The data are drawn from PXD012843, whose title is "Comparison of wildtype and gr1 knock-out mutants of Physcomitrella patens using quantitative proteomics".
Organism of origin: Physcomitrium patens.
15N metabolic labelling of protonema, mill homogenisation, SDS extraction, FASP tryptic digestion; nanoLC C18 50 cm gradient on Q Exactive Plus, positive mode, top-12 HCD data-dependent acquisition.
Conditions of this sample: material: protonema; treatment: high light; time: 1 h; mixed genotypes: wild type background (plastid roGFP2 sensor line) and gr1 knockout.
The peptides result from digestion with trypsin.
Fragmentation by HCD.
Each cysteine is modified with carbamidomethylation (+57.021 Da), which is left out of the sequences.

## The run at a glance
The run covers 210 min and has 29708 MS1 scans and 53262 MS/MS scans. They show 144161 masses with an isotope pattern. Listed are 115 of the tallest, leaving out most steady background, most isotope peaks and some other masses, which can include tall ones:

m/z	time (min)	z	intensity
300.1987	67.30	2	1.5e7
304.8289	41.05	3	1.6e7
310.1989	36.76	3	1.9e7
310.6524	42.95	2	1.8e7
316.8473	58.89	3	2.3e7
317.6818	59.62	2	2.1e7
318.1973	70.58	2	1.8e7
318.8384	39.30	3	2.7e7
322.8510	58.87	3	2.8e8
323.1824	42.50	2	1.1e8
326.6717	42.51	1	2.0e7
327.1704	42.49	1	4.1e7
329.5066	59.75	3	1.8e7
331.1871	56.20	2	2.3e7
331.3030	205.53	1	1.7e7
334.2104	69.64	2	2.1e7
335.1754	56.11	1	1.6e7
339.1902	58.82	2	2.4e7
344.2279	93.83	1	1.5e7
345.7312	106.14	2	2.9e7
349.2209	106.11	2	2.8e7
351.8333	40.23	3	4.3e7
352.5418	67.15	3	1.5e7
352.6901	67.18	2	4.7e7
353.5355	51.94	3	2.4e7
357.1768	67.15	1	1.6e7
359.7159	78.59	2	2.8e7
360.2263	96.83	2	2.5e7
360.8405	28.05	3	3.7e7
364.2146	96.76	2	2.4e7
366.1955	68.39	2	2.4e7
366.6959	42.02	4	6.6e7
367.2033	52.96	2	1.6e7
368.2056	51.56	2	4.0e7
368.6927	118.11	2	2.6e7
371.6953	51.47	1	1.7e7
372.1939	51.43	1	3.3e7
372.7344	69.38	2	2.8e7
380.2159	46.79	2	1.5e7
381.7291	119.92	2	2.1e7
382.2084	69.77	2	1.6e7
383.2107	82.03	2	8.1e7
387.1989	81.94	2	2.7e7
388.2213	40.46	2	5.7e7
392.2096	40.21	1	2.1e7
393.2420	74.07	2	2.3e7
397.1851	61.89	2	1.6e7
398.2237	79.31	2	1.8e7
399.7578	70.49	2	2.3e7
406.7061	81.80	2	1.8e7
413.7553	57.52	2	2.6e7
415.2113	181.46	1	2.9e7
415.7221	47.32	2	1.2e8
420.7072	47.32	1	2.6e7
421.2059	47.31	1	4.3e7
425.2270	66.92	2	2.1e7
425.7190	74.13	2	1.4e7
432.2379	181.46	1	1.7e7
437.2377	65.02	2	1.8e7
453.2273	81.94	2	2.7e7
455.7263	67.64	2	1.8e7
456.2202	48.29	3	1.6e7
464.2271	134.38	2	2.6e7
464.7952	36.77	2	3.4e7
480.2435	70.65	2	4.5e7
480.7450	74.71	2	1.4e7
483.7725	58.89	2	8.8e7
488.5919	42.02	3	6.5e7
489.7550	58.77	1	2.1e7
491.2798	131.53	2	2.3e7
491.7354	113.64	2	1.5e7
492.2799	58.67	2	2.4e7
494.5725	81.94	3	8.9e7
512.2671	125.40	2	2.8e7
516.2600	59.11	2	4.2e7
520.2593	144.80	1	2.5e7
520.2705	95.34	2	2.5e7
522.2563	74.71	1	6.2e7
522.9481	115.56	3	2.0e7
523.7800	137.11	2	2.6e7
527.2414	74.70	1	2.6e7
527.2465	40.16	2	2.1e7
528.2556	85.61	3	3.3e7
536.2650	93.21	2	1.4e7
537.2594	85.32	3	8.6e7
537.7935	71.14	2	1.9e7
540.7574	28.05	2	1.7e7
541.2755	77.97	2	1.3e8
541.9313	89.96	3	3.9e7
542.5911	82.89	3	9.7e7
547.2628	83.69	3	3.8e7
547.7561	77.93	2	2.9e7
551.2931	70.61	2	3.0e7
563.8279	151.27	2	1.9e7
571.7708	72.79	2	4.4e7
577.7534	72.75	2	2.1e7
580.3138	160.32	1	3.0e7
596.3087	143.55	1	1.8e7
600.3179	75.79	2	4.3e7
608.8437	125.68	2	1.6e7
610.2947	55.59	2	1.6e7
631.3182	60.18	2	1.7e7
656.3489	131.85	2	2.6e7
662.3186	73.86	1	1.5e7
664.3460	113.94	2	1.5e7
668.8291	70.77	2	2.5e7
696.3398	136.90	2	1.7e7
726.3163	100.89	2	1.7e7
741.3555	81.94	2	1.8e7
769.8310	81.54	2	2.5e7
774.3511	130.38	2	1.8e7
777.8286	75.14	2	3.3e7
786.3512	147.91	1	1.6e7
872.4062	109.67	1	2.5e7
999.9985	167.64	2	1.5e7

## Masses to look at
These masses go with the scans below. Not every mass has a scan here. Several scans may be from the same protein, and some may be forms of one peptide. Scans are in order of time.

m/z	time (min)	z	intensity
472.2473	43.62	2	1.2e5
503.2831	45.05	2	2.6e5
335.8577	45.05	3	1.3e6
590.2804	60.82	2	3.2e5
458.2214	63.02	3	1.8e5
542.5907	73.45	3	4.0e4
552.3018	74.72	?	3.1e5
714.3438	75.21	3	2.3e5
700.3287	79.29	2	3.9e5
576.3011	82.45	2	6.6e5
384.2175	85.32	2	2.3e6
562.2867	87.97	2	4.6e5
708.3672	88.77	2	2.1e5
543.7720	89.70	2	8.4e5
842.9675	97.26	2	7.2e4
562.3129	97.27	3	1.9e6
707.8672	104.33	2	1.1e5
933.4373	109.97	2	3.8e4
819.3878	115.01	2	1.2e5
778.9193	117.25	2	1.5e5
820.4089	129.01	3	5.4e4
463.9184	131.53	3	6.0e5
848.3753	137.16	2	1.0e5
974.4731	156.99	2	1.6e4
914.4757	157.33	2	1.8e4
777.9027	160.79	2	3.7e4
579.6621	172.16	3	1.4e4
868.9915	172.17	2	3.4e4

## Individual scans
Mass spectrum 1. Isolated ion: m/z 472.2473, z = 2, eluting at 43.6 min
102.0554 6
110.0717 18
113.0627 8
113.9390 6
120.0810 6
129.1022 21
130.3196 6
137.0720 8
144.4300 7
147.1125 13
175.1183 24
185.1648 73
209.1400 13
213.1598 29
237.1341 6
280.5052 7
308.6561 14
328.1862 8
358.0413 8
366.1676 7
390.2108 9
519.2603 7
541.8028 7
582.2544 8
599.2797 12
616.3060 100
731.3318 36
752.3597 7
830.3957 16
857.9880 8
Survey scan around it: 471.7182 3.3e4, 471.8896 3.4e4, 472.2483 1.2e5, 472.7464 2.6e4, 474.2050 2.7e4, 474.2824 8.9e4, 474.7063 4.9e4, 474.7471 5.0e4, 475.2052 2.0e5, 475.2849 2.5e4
Matched peaks:
175.1183  y1 +R
390.2108  y3 +TN
519.2603  y4 +E
616.3060  y5 +P
308.6561  y5++
731.3318  y6 +D
366.1676  y6++
830.3957  y7 +V
213.1598  b2 +IV
328.1862  b3 +D
599.2797  y5-NH3
185.1648  a2
102.0554  imm E
Call: IVDPETNR
Conf.: 0.99

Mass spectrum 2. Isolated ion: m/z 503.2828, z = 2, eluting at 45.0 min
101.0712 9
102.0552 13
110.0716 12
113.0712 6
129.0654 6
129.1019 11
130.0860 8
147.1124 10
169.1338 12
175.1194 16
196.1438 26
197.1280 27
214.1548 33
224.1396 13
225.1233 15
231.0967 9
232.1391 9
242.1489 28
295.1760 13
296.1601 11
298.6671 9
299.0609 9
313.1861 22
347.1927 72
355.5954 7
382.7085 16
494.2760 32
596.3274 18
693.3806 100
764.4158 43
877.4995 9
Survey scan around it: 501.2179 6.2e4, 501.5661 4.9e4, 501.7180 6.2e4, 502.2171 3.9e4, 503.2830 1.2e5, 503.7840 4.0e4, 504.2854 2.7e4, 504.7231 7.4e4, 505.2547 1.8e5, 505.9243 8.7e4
Matched peaks:
175.1194  y1 +R
232.1391  y2 +G
596.3274  y6
298.6671  y6++
693.3806  y7 +P
347.1927  y7++
764.4158  y8 +A
382.7085  y8++
877.4995  y9 +L
242.1489  b2 +QL
313.1861  b3 +A
224.1396  b2-H2O
225.1233  b2-NH3
295.1760  b3-H2O
296.1601  b3-NH3
101.0712  a1
214.1548  a2
494.2760  prec-H2O++
110.0716  imm H
Call: QLAPGGHLGR
Conf.: 0.99

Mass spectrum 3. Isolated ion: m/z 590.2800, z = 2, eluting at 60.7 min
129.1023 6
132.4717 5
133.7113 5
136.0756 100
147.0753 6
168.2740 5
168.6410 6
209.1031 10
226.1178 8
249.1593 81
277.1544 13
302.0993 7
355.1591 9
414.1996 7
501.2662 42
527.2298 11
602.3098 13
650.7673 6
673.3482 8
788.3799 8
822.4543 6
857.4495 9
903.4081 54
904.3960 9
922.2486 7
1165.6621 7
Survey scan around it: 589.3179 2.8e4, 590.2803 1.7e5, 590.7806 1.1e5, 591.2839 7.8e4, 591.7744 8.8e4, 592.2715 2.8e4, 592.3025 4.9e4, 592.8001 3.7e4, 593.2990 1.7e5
Matched peaks:
501.2662  y4
602.3098  y5 +T
673.3482  y6 +A
788.3799  y7 +D
903.4081  y8 +D
277.1544  b2 +YL
904.3960  b8
129.1023  y1-H2O
249.1593  a2
226.1178  int. PQ
302.0993  int. DDA
355.1591  int. PQE
136.0756  imm Y
Call: YLDDATPQEK
Conf.: 0.99

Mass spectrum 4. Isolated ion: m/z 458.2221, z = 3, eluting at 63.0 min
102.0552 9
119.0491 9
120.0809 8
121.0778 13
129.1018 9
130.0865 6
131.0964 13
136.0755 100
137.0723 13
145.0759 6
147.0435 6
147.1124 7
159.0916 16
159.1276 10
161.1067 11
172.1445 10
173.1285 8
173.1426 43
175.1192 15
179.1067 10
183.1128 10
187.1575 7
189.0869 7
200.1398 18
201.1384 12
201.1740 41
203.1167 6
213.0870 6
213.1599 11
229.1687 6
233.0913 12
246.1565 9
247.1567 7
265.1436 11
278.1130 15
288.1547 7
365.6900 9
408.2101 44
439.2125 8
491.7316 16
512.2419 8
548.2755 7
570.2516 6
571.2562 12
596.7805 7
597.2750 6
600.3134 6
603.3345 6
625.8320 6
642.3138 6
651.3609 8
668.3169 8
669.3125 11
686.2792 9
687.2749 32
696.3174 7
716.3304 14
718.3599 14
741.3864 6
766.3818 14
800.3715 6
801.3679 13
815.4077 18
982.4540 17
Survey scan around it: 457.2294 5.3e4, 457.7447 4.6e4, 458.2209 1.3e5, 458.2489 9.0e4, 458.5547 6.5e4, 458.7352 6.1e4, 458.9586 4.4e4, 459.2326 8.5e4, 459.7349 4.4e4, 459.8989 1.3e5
Matched peaks:
175.1192  y1 +R
651.3609  y5
766.3818  y6 +D
982.4540  y8 +SE
491.7316  y8++
548.2755  y9++ +I
278.1130  b2 +YN
439.2125  y7-H2O++
596.7805  y10-NH3++
102.0552  imm E
136.0755  imm Y
Call: YNISEDAYNKR
Conf.: 0.99

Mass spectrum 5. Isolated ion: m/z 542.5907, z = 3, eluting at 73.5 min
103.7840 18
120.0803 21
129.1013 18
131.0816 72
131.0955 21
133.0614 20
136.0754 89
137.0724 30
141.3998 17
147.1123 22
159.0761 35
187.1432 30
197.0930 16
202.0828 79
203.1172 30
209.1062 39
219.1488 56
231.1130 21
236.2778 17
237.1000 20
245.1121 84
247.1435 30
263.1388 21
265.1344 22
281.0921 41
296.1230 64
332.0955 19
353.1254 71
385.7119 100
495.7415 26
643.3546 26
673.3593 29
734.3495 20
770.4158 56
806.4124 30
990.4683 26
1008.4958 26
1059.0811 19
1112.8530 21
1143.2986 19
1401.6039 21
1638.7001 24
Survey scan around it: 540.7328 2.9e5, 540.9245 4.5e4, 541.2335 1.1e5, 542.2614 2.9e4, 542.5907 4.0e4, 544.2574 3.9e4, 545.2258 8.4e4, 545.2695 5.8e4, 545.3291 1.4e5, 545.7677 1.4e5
Matched peaks:
147.1123  y1 +K
131.0816  y2++ +N
990.4683  y8
734.3495  y12++
159.0761  b2 +SA
129.1013  y1-H2O
136.0754  imm Y
Call: SAASYRADEWDINK
Conf.: 0.45
Alternatives: SSGSDSIWYGADRPK (confidence 0.20)
The evidence is split between these peptides.

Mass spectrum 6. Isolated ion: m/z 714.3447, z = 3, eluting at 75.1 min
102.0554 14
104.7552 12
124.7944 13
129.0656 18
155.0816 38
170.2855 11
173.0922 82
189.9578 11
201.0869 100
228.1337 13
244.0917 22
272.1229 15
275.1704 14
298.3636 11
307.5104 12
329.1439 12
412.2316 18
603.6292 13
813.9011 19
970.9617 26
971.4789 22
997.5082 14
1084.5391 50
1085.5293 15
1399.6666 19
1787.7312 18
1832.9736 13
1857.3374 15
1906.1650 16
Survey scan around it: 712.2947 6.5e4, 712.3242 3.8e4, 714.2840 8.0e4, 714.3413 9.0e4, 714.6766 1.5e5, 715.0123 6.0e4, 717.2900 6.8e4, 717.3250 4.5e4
Matched peaks:
275.1704  y2 +QK
412.2316  y3 +H
997.5082  y8
1084.5391  y9 +S
1399.6666  y12 +DTV
813.9011  y15++ +GAV
970.9617  y19++
201.0869  b2 +AE
272.1229  b3 +A
329.1439  b4 +G
173.0922  a2
129.0656  int. AG
228.1337  int. GAV
244.0917  int. NE
102.0554  imm E
Call: AEAGADGAVDTVSTQNEIHQK
Conf.: 0.90

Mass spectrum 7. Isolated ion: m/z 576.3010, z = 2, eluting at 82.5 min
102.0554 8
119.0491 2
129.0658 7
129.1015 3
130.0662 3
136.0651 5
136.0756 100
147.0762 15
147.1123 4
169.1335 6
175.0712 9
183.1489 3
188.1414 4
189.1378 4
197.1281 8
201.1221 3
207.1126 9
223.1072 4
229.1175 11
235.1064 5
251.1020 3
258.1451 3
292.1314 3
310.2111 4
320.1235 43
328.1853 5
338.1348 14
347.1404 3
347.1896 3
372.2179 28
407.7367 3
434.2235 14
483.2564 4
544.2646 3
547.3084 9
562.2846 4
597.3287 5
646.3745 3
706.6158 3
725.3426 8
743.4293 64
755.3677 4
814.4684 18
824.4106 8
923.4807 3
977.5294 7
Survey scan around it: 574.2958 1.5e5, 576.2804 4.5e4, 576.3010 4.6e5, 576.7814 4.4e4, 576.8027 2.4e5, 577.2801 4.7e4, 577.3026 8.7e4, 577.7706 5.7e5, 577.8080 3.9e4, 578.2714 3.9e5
Matched peaks:
147.1123  y1 +K
562.2846  y5
725.3426  y6 +Y
824.4106  y7 +V
923.4807  y8 +V
229.1175  b2 +LD
328.1853  b3 +V
129.1015  y1-H2O
258.1451  y2-H2O
201.1221  a2
102.0554  imm E
136.0756  imm Y
Call: LDVVYGTQEK
Conf.: 0.99

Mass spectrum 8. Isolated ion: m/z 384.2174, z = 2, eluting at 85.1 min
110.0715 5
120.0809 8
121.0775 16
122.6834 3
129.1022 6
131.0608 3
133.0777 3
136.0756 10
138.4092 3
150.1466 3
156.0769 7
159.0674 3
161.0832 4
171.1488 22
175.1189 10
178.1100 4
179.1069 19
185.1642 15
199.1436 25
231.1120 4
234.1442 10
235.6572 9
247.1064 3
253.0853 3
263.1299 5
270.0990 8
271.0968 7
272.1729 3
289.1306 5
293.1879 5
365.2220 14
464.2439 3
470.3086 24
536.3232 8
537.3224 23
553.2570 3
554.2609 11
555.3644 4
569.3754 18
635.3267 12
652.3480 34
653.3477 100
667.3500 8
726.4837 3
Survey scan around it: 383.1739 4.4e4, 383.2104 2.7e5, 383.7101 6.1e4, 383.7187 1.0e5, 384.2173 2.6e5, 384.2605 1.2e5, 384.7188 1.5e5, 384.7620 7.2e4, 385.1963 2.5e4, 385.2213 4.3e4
Matched peaks: no assignments
Call: no confident match

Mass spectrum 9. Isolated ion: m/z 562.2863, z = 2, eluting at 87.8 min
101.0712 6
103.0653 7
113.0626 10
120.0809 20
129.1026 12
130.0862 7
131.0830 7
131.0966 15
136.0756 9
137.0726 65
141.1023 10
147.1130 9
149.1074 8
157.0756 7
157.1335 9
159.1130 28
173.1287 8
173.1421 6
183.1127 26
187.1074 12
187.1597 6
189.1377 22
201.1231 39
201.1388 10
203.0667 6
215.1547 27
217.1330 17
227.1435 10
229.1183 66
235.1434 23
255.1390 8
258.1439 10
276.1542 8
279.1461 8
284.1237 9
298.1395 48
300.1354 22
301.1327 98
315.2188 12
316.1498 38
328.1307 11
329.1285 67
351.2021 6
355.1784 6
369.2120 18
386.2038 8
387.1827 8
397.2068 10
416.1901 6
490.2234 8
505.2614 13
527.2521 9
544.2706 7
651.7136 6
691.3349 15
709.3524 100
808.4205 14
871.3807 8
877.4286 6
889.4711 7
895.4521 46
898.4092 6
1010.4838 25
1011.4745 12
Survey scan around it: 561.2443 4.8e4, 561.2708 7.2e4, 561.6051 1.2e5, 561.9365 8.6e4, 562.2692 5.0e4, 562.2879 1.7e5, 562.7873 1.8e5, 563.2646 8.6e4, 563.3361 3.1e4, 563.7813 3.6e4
Matched peaks:
147.1130  y1 +K
276.1542  y2 +E
505.2614  y4 +TQ
709.3524  y6 +FG
355.1784  y6++
808.4205  y7 +V
895.4521  y8 +S
1010.4838  y9 +D
229.1183  b2 +LD
316.1498  b3 +S
129.1026  y1-H2O
130.0862  y1-NH3
258.1439  y2-H2O
386.2038  y3-H2O
691.3349  y6-H2O
298.1395  b3-H2O
397.2068  b4-H2O
201.1231  a2
159.1130  int. SV-CO
187.1074  int. SV
203.0667  int. DS
101.0712  imm Q
120.0809  imm F
Call: LDSVFGTQEK
Conf.: 0.99

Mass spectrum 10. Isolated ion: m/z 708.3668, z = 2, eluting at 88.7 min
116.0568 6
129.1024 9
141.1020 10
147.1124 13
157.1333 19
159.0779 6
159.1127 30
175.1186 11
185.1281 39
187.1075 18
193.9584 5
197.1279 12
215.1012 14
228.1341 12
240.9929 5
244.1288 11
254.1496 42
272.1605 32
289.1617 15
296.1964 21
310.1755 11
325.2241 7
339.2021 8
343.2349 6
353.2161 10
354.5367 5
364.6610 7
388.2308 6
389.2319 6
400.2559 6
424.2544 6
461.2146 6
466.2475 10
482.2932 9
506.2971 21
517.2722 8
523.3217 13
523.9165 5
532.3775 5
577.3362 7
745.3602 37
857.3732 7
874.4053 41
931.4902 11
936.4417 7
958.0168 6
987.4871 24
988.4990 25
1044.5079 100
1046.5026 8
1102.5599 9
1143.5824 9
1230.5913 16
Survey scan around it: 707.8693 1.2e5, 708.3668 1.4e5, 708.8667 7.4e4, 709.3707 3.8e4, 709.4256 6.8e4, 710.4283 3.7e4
Matched peaks:
147.1124  y1 +K
310.1755  y2 +Y
506.2971  y4 +PV
577.3362  y5 +A
931.4902  y8 +PQE
466.2475  y8++
988.4990  y9 +G
1102.5599  y10 +N
215.1012  b2 +VD
129.1024  y1-H2O
187.1075  a2
Call: VDVNGPQEAPVYK
Conf.: 0.90
Further peaks fit a co-eluting peptide: LASVGLENNEVNR, charge 2, m/z 707.87; its peaks: y1 175.1186, b2 185.1281, b3 272.1605, y2 289.1617, y3 388.2308, y4 517.2722, y6 745.3602, y7 874.4053, y8 987.4871, y9 1044.5079, y10 1143.5824

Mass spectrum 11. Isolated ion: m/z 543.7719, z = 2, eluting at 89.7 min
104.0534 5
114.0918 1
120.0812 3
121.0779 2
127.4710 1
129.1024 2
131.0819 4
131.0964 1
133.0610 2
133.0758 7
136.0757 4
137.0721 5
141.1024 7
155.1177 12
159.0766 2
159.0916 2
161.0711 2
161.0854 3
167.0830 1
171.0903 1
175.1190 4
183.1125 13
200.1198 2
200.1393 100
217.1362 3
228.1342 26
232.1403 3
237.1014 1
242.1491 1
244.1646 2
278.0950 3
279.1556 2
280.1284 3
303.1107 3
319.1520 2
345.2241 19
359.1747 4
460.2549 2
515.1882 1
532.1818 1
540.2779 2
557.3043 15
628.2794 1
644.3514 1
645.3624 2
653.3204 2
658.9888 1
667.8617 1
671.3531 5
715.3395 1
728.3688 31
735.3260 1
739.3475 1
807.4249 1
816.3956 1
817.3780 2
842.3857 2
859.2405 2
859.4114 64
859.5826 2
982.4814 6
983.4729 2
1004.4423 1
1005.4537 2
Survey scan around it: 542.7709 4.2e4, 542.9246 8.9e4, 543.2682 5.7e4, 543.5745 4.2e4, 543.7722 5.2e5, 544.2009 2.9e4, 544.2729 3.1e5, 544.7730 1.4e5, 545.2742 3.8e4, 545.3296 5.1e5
Matched peaks:
175.1190  y1 +R
232.1403  y2 +G
345.2241  y3 +L
460.2549  y4 +D
557.3043  y5 +P
279.1556  y5++
671.3531  y6 +N
728.3688  y7 +G
859.4114  y8 +M
228.1342  b2 +NI
359.1747  b3 +M
540.2779  y5-NH3
842.3857  y8-NH3
200.1393  a2
303.1107  int. MGN
104.0534  imm M
Call: NIMGNPDLGR
Conf.: 0.99

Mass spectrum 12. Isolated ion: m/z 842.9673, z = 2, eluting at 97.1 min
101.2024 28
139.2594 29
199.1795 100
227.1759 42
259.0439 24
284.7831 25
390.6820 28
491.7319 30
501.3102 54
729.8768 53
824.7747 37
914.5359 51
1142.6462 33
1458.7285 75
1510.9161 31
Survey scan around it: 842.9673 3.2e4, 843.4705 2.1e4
Matched peaks:
501.3102  y4
914.5359  y8
1142.6462  y10 +EV
729.8768  y13++ +NSD
227.1759  b2 +II
199.1795  a2
Call: IINSDEVQSVVRPTK
Conf.: 0.90

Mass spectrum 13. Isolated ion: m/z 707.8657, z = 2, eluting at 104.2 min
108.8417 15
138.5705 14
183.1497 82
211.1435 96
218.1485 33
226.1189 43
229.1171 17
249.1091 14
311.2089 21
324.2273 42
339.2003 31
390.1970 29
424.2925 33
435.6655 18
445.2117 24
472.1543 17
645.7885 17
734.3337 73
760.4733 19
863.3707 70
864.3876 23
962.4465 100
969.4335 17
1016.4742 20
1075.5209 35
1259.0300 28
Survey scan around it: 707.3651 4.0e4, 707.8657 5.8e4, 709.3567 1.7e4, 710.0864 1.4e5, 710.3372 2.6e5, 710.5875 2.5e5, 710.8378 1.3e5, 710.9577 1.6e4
Matched peaks:
218.1485  y2 +AK
390.1970  y4 +GD
734.3337  y8
863.3707  y9 +E
962.4465  y10 +V
1075.5209  y11 +L
226.1189  b3 +GAP
339.2003  b4 +L
311.2089  a4
183.1497  int. PL-CO
211.1435  int. PL
229.1171  int. VE
324.2273  int. PLL
Call: GAPLLVEGATDGDAK picked at isotope +1
Conf.: 0.99

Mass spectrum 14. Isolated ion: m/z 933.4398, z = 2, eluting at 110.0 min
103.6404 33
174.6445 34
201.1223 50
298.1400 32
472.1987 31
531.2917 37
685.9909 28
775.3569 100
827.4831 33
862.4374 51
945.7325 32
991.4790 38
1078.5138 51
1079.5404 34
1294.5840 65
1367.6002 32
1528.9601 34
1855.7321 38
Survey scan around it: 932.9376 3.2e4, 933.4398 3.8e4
Matched peaks:
862.4374  y7
991.4790  y8 +E
1078.5138  y9 +S
1294.5840  y11 +SE
775.3569  y14++ +PSA
298.1400  b3-H2O
201.1223  a2
472.1987  int. PSASE
Call: EVSPSASESETMVQEVR picked at isotope +1
Conf.: 0.90

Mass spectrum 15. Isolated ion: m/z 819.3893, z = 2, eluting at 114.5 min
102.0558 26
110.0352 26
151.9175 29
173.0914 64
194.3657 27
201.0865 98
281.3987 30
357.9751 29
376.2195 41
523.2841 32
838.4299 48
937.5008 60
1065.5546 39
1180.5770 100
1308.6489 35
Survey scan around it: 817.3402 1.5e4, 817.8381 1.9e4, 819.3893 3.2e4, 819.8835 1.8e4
Matched peaks:
376.2195  y3 +TQK
523.2841  y4 +F
838.4299  y7 +DTV
937.5008  y8 +V
1065.5546  y10 +GA
1180.5770  y11 +D
1308.6489  y13 +GA
201.0865  b2 +AE
173.0914  a2
102.0558  imm E
Call: AEEGADGAVDTVFTQK
Conf.: 0.99

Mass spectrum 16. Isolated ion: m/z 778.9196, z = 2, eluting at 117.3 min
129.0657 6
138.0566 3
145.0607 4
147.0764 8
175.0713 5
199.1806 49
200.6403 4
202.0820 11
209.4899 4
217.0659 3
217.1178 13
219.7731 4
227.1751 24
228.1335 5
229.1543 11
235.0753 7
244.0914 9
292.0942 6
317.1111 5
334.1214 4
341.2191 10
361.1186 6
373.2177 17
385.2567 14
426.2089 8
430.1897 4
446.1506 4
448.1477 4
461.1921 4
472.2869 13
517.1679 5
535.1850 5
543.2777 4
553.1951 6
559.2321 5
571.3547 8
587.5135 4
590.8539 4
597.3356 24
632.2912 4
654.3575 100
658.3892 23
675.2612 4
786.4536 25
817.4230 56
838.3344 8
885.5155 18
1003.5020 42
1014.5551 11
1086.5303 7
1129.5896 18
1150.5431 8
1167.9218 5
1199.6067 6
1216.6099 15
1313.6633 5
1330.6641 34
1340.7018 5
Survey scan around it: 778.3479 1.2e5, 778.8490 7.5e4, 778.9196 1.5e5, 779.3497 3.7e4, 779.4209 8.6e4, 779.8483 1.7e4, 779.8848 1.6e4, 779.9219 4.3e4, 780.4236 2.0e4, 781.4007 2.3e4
Compared with scan 12, the neutral mass is about 128.10 Da lighter. Shared peaks include that scan's b2. Shifted by that mass: scan 12's y4 to 373.2177 (y3 here), y8 to 786.4536 (y7 here), y10 to 1014.5551 (y9 here).
Matched peaks:
217.1178  y2 +PT
373.2177  y3 +R
472.2869  y4 +V
571.3547  y5 +V
658.3892  y6 +S
786.4536  y7 +Q
885.5155  y8 +V
1014.5551  y9 +E
1129.5896  y10 +D
1216.6099  y11 +S
1330.6641  y12 +N
227.1751  b2 +II
341.2191  b3 +N
543.2777  b5 +SD
1340.7018  b12
1199.6067  y11-NH3
199.1806  a2
202.0820  int. NS
228.1335  int. IN
317.1111  int. NSD
430.1897  int. INSD
446.1506  int. NSDE
Call: IINSDEVQSVVRPT
Conf.: 0.99

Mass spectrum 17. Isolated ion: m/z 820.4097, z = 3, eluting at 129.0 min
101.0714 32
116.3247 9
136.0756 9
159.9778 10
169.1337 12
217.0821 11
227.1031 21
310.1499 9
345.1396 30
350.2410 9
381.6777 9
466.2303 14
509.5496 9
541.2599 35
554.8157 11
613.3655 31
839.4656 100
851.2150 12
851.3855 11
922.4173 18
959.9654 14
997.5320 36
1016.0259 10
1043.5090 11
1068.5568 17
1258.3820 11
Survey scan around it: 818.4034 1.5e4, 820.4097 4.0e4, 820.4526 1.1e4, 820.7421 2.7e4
Matched peaks:
613.3655  y5
839.4656  y7 +PE
997.5320  y9 +SA
1068.5568  y10 +A
959.9654  y18++
217.0821  b2 +TD
345.1396  b3 +Q
541.2599  b5 +PV
227.1031  int. PE
466.2303  int. PEPAA
101.0714  imm Q
Call: TDQPVPEPAAEQQASAPEPELVR
Conf.: 0.90

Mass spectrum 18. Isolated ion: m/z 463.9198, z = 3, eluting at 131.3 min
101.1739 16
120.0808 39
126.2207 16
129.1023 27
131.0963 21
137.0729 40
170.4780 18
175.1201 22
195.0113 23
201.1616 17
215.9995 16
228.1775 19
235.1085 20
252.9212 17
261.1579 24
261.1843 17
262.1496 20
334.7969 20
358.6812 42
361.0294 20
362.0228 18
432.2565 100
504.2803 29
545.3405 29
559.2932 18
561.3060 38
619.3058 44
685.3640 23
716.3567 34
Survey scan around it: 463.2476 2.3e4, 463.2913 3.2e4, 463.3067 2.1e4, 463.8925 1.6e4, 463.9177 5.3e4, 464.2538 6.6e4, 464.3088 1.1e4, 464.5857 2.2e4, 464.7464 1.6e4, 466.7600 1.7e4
Matched peaks:
175.1201  y1 +R
262.1496  y2 +S
619.3058  y5 +DLE
716.3567  y6 +P
358.6812  y6++
504.2803  b4
561.3060  b5 +G
120.0808  imm F
Call: KVEFGLPDLESR
Conf.: 0.99

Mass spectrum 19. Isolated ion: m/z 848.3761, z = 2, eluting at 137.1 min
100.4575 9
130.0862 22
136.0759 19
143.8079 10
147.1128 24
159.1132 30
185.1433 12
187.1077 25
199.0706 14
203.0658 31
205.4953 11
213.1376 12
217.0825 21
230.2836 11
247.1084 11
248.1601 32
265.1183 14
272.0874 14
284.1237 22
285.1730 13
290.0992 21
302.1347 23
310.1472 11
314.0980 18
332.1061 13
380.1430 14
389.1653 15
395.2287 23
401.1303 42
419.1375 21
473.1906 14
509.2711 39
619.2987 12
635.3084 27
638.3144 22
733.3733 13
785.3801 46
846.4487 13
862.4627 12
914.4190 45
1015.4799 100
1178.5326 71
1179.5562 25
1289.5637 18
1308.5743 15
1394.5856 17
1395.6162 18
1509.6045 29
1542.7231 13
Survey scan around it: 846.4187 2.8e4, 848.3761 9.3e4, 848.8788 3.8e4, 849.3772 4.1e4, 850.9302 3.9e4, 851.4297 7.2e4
Matched peaks:
147.1128  y1 +K
248.1601  y2 +T
395.2287  y3 +F
509.2711  y4 +N
638.3144  y5 +E
785.3801  y6 +F
914.4190  y7 +E
1015.4799  y8 +T
1178.5326  y9 +Y
187.1077  b2 +VS
302.1347  b3 +D
389.1653  b4 +S
130.0862  y1-NH3
1289.5637  y10-H2O
284.1237  b3-H2O
159.1132  a2
199.0706  int. SE-H2O
203.0658  int. SD
217.0825  int. SE
247.1084  int. YT-H2O
265.1183  int. YT
272.0874  int. SDS-H2O
290.0992  int. SDS
314.0980  int. DSE-H2O
332.1061  int. DSE
380.1430  int. SEY
419.1375  int. SDSE
136.0759  imm Y
Call: VSDSEYTEFENFTK
Conf.: 0.99

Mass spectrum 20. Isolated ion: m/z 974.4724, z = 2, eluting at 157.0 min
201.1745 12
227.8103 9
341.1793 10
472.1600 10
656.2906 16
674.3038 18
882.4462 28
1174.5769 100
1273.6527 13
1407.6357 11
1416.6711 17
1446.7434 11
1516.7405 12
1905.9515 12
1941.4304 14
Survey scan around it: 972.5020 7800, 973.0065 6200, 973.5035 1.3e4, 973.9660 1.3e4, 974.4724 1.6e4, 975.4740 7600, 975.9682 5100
Matched peaks:
1174.5769  y10
1273.6527  y11 +V
674.3038  b7
472.1600  b5-H2O
656.2906  b7-H2O
Call: ESDTGLAVPSQWDLVSDK picked at isotope +1
Conf.: 0.60

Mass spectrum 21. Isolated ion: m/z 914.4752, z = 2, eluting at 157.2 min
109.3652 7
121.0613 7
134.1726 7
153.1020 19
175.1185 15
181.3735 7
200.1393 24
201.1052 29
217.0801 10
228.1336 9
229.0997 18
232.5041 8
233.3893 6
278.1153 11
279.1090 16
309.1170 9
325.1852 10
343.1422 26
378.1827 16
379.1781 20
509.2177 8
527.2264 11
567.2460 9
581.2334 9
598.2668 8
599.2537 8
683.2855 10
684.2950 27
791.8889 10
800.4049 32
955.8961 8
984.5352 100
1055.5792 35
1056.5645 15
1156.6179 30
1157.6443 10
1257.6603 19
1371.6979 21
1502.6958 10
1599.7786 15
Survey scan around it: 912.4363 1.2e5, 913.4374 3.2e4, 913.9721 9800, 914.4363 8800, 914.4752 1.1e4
Matched peaks:
175.1185  y1 +R
984.5352  y8
1055.5792  y9 +A
1156.6179  y10 +T
1257.6603  y11 +T
1371.6979  y12 +N
1599.7786  y14 +PM
800.4049  y14++
228.1336  b2 +NL
325.1852  b3 +P
791.8889  y14-NH3++
200.1393  a2
201.1052  int. PM-CO
229.0997  int. PM
343.1422  int. PMN
598.2668  int. PELEE
Call: NLPMNTTAPELEEVLR picked at isotope +1
Conf.: 0.99

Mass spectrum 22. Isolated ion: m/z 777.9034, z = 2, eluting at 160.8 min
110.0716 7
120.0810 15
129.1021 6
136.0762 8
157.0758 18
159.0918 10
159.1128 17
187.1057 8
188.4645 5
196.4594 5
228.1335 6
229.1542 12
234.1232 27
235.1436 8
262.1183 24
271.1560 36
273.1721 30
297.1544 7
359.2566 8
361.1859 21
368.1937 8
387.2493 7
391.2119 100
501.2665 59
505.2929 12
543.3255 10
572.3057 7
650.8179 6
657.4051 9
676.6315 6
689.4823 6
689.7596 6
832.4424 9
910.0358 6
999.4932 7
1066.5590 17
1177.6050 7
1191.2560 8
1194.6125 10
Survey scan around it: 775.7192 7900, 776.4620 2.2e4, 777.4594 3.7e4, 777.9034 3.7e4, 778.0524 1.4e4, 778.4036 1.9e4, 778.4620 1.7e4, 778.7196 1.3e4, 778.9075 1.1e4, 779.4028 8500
Matched peaks:
501.2665  y4
572.3057  y5 +A
1066.5590  y9
1194.6125  y10 +Q
262.1183  b2 +NF
361.1859  b3 +V
129.1021  y1-H2O
234.1232  a2
297.1544  int. APQ
120.0810  imm F
Call: NFVQSFFLAPQEK
Conf.: 0.99

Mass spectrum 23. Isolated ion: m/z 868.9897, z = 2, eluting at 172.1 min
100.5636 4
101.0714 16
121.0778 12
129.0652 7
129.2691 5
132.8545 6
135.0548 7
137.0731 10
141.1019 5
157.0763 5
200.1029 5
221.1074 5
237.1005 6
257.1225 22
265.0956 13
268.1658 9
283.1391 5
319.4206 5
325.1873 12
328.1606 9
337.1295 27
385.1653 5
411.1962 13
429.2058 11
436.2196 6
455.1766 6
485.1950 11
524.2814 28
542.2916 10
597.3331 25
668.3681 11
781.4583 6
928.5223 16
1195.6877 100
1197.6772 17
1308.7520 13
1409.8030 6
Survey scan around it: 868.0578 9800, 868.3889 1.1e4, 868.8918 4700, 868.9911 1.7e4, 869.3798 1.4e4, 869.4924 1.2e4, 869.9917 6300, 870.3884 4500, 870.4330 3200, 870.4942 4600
Matched peaks:
597.3331  y5
668.3681  y6 +A
781.4583  y7 +L
928.5223  y8 +F
1195.6877  y11 +PAV
1308.7520  y12 +L
1409.8030  y13 +T
129.0652  b2 +GA
257.1225  b3 +Q
328.1606  b4 +A
429.2058  b5 +T
542.2916  b6 +L
411.1962  b5-H2O
524.2814  b6-H2O
101.0714  a2
200.1029  int. AQ
268.1658  int. PAV
Call: GAQATLPAVFLAPIRPD
Conf.: 0.99

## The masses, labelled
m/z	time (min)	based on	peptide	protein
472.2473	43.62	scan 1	IVDPETNR	AMP-dependent synthetase/ligase domain-containing protein (A0A2K1IYW8)
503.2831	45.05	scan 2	QLAPGGHLGR	Large ribosomal subunit protein uL4 C-terminal domain-containing protein (A9RI50)
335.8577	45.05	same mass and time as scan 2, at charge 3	QLAPGGHLGR	Large ribosomal subunit protein uL4 C-terminal domain-containing protein (A9RI50)
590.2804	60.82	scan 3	YLDDATPQEK	Uncharacterized protein (A0A2K1ICH6)
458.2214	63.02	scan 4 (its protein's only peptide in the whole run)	YNISEDAYNKR	CAP-Gly domain-containing protein (A0A2K1JME4) (rests on one peptide)
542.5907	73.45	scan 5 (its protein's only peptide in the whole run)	SAASYRADEWDINK (only a guess)	NECAP PHear domain-containing protein (A0A2K1JCM3), if the peptide is right (rests on one peptide)
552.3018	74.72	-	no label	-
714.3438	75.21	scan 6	AEAGADGAVDTVSTQNEIHQK	Uncharacterized protein (A0A2K1ICH6)
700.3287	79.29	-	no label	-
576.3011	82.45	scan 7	LDVVYGTQEK	a variant or close relative of Large ribosomal subunit protein uL4 C-terminal domain-containing protein (A9RI50)
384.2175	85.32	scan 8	no label	-
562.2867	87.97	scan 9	LDSVFGTQEK	a variant or close relative of Large ribosomal subunit protein uL4 C-terminal domain-containing protein (A9RI50)
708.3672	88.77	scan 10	VDVNGPQEAPVYK	Glutathione peroxidase (A0A7I4DL31)
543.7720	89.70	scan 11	NIMGNPDLGR	Large ribosomal subunit protein uL4 C-terminal domain-containing protein (A9RI50)
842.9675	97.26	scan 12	IINSDEVQSVVRPTK	Large ribosomal subunit protein uL4 C-terminal domain-containing protein (A9RI50)
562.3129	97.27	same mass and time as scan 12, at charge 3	IINSDEVQSVVRPTK	Large ribosomal subunit protein uL4 C-terminal domain-containing protein (A9RI50)
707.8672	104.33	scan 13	GAPLLVEGATDGDAK picked at isotope +1	AMP-dependent synthetase/ligase domain-containing protein (A0A2K1IYW8)
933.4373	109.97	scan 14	EVSPSASESETMVQEVR picked at isotope +1	Uncharacterized protein (A0A2K1ICH6)
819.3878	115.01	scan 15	AEEGADGAVDTVFTQK	a variant or close relative of Uncharacterized protein (A0A2K1ICH6)
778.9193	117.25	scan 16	IINSDEVQSVVRPT	Large ribosomal subunit protein uL4 C-terminal domain-containing protein (A9RI50)
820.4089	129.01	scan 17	TDQPVPEPAAEQQASAPEPELVR	Uncharacterized protein (A0A2K1ICH6)
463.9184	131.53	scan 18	KVEFGLPDLESR	AAA+ ATPase domain-containing protein (A9T1P2)
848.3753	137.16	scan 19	VSDSEYTEFENFTK	Large ribosomal subunit protein uL4 C-terminal domain-containing protein (A9RI50)
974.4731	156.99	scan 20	ESDTGLAVPSQWDLVSDK picked at isotope +1 (uncertain)	AAA+ ATPase domain-containing protein (A9T1P2), if the peptide is right
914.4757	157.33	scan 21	NLPMNTTAPELEEVLR picked at isotope +1	Uncharacterized protein (A0A2K1ICH6)
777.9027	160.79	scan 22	NFVQSFFLAPQEK	Uncharacterized protein (A0A2K1ICH6)
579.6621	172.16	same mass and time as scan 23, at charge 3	GAQATLPAVFLAPIRPD	a variant or close relative of Large ribosomal subunit protein uL4 C-terminal domain-containing protein (A9RI50)
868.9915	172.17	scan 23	GAQATLPAVFLAPIRPD	a variant or close relative of Large ribosomal subunit protein uL4 C-terminal domain-containing protein (A9RI50)

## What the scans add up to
- Scans 1 and 13: 2 peptides of AMP-dependent synthetase/ligase domain-containing protein (LOC112295703, A0A2K1IYW8). These scans cover residues 73-87 and 518-525 of its 726 residues.
- Scans 2, 7, 9, 11, 12, 16, 19 and 23: 8 peptides of Large ribosomal subunit protein uL4 C-terminal domain-containing protein (LOC112275957, A9RI50) or of its close relatives.
- Scans 3, 6, 14, 15, 17, 21 and 22: 7 peptides of Uncharacterized protein (LOC112277792, A0A2K1ICH6) or of its close relatives.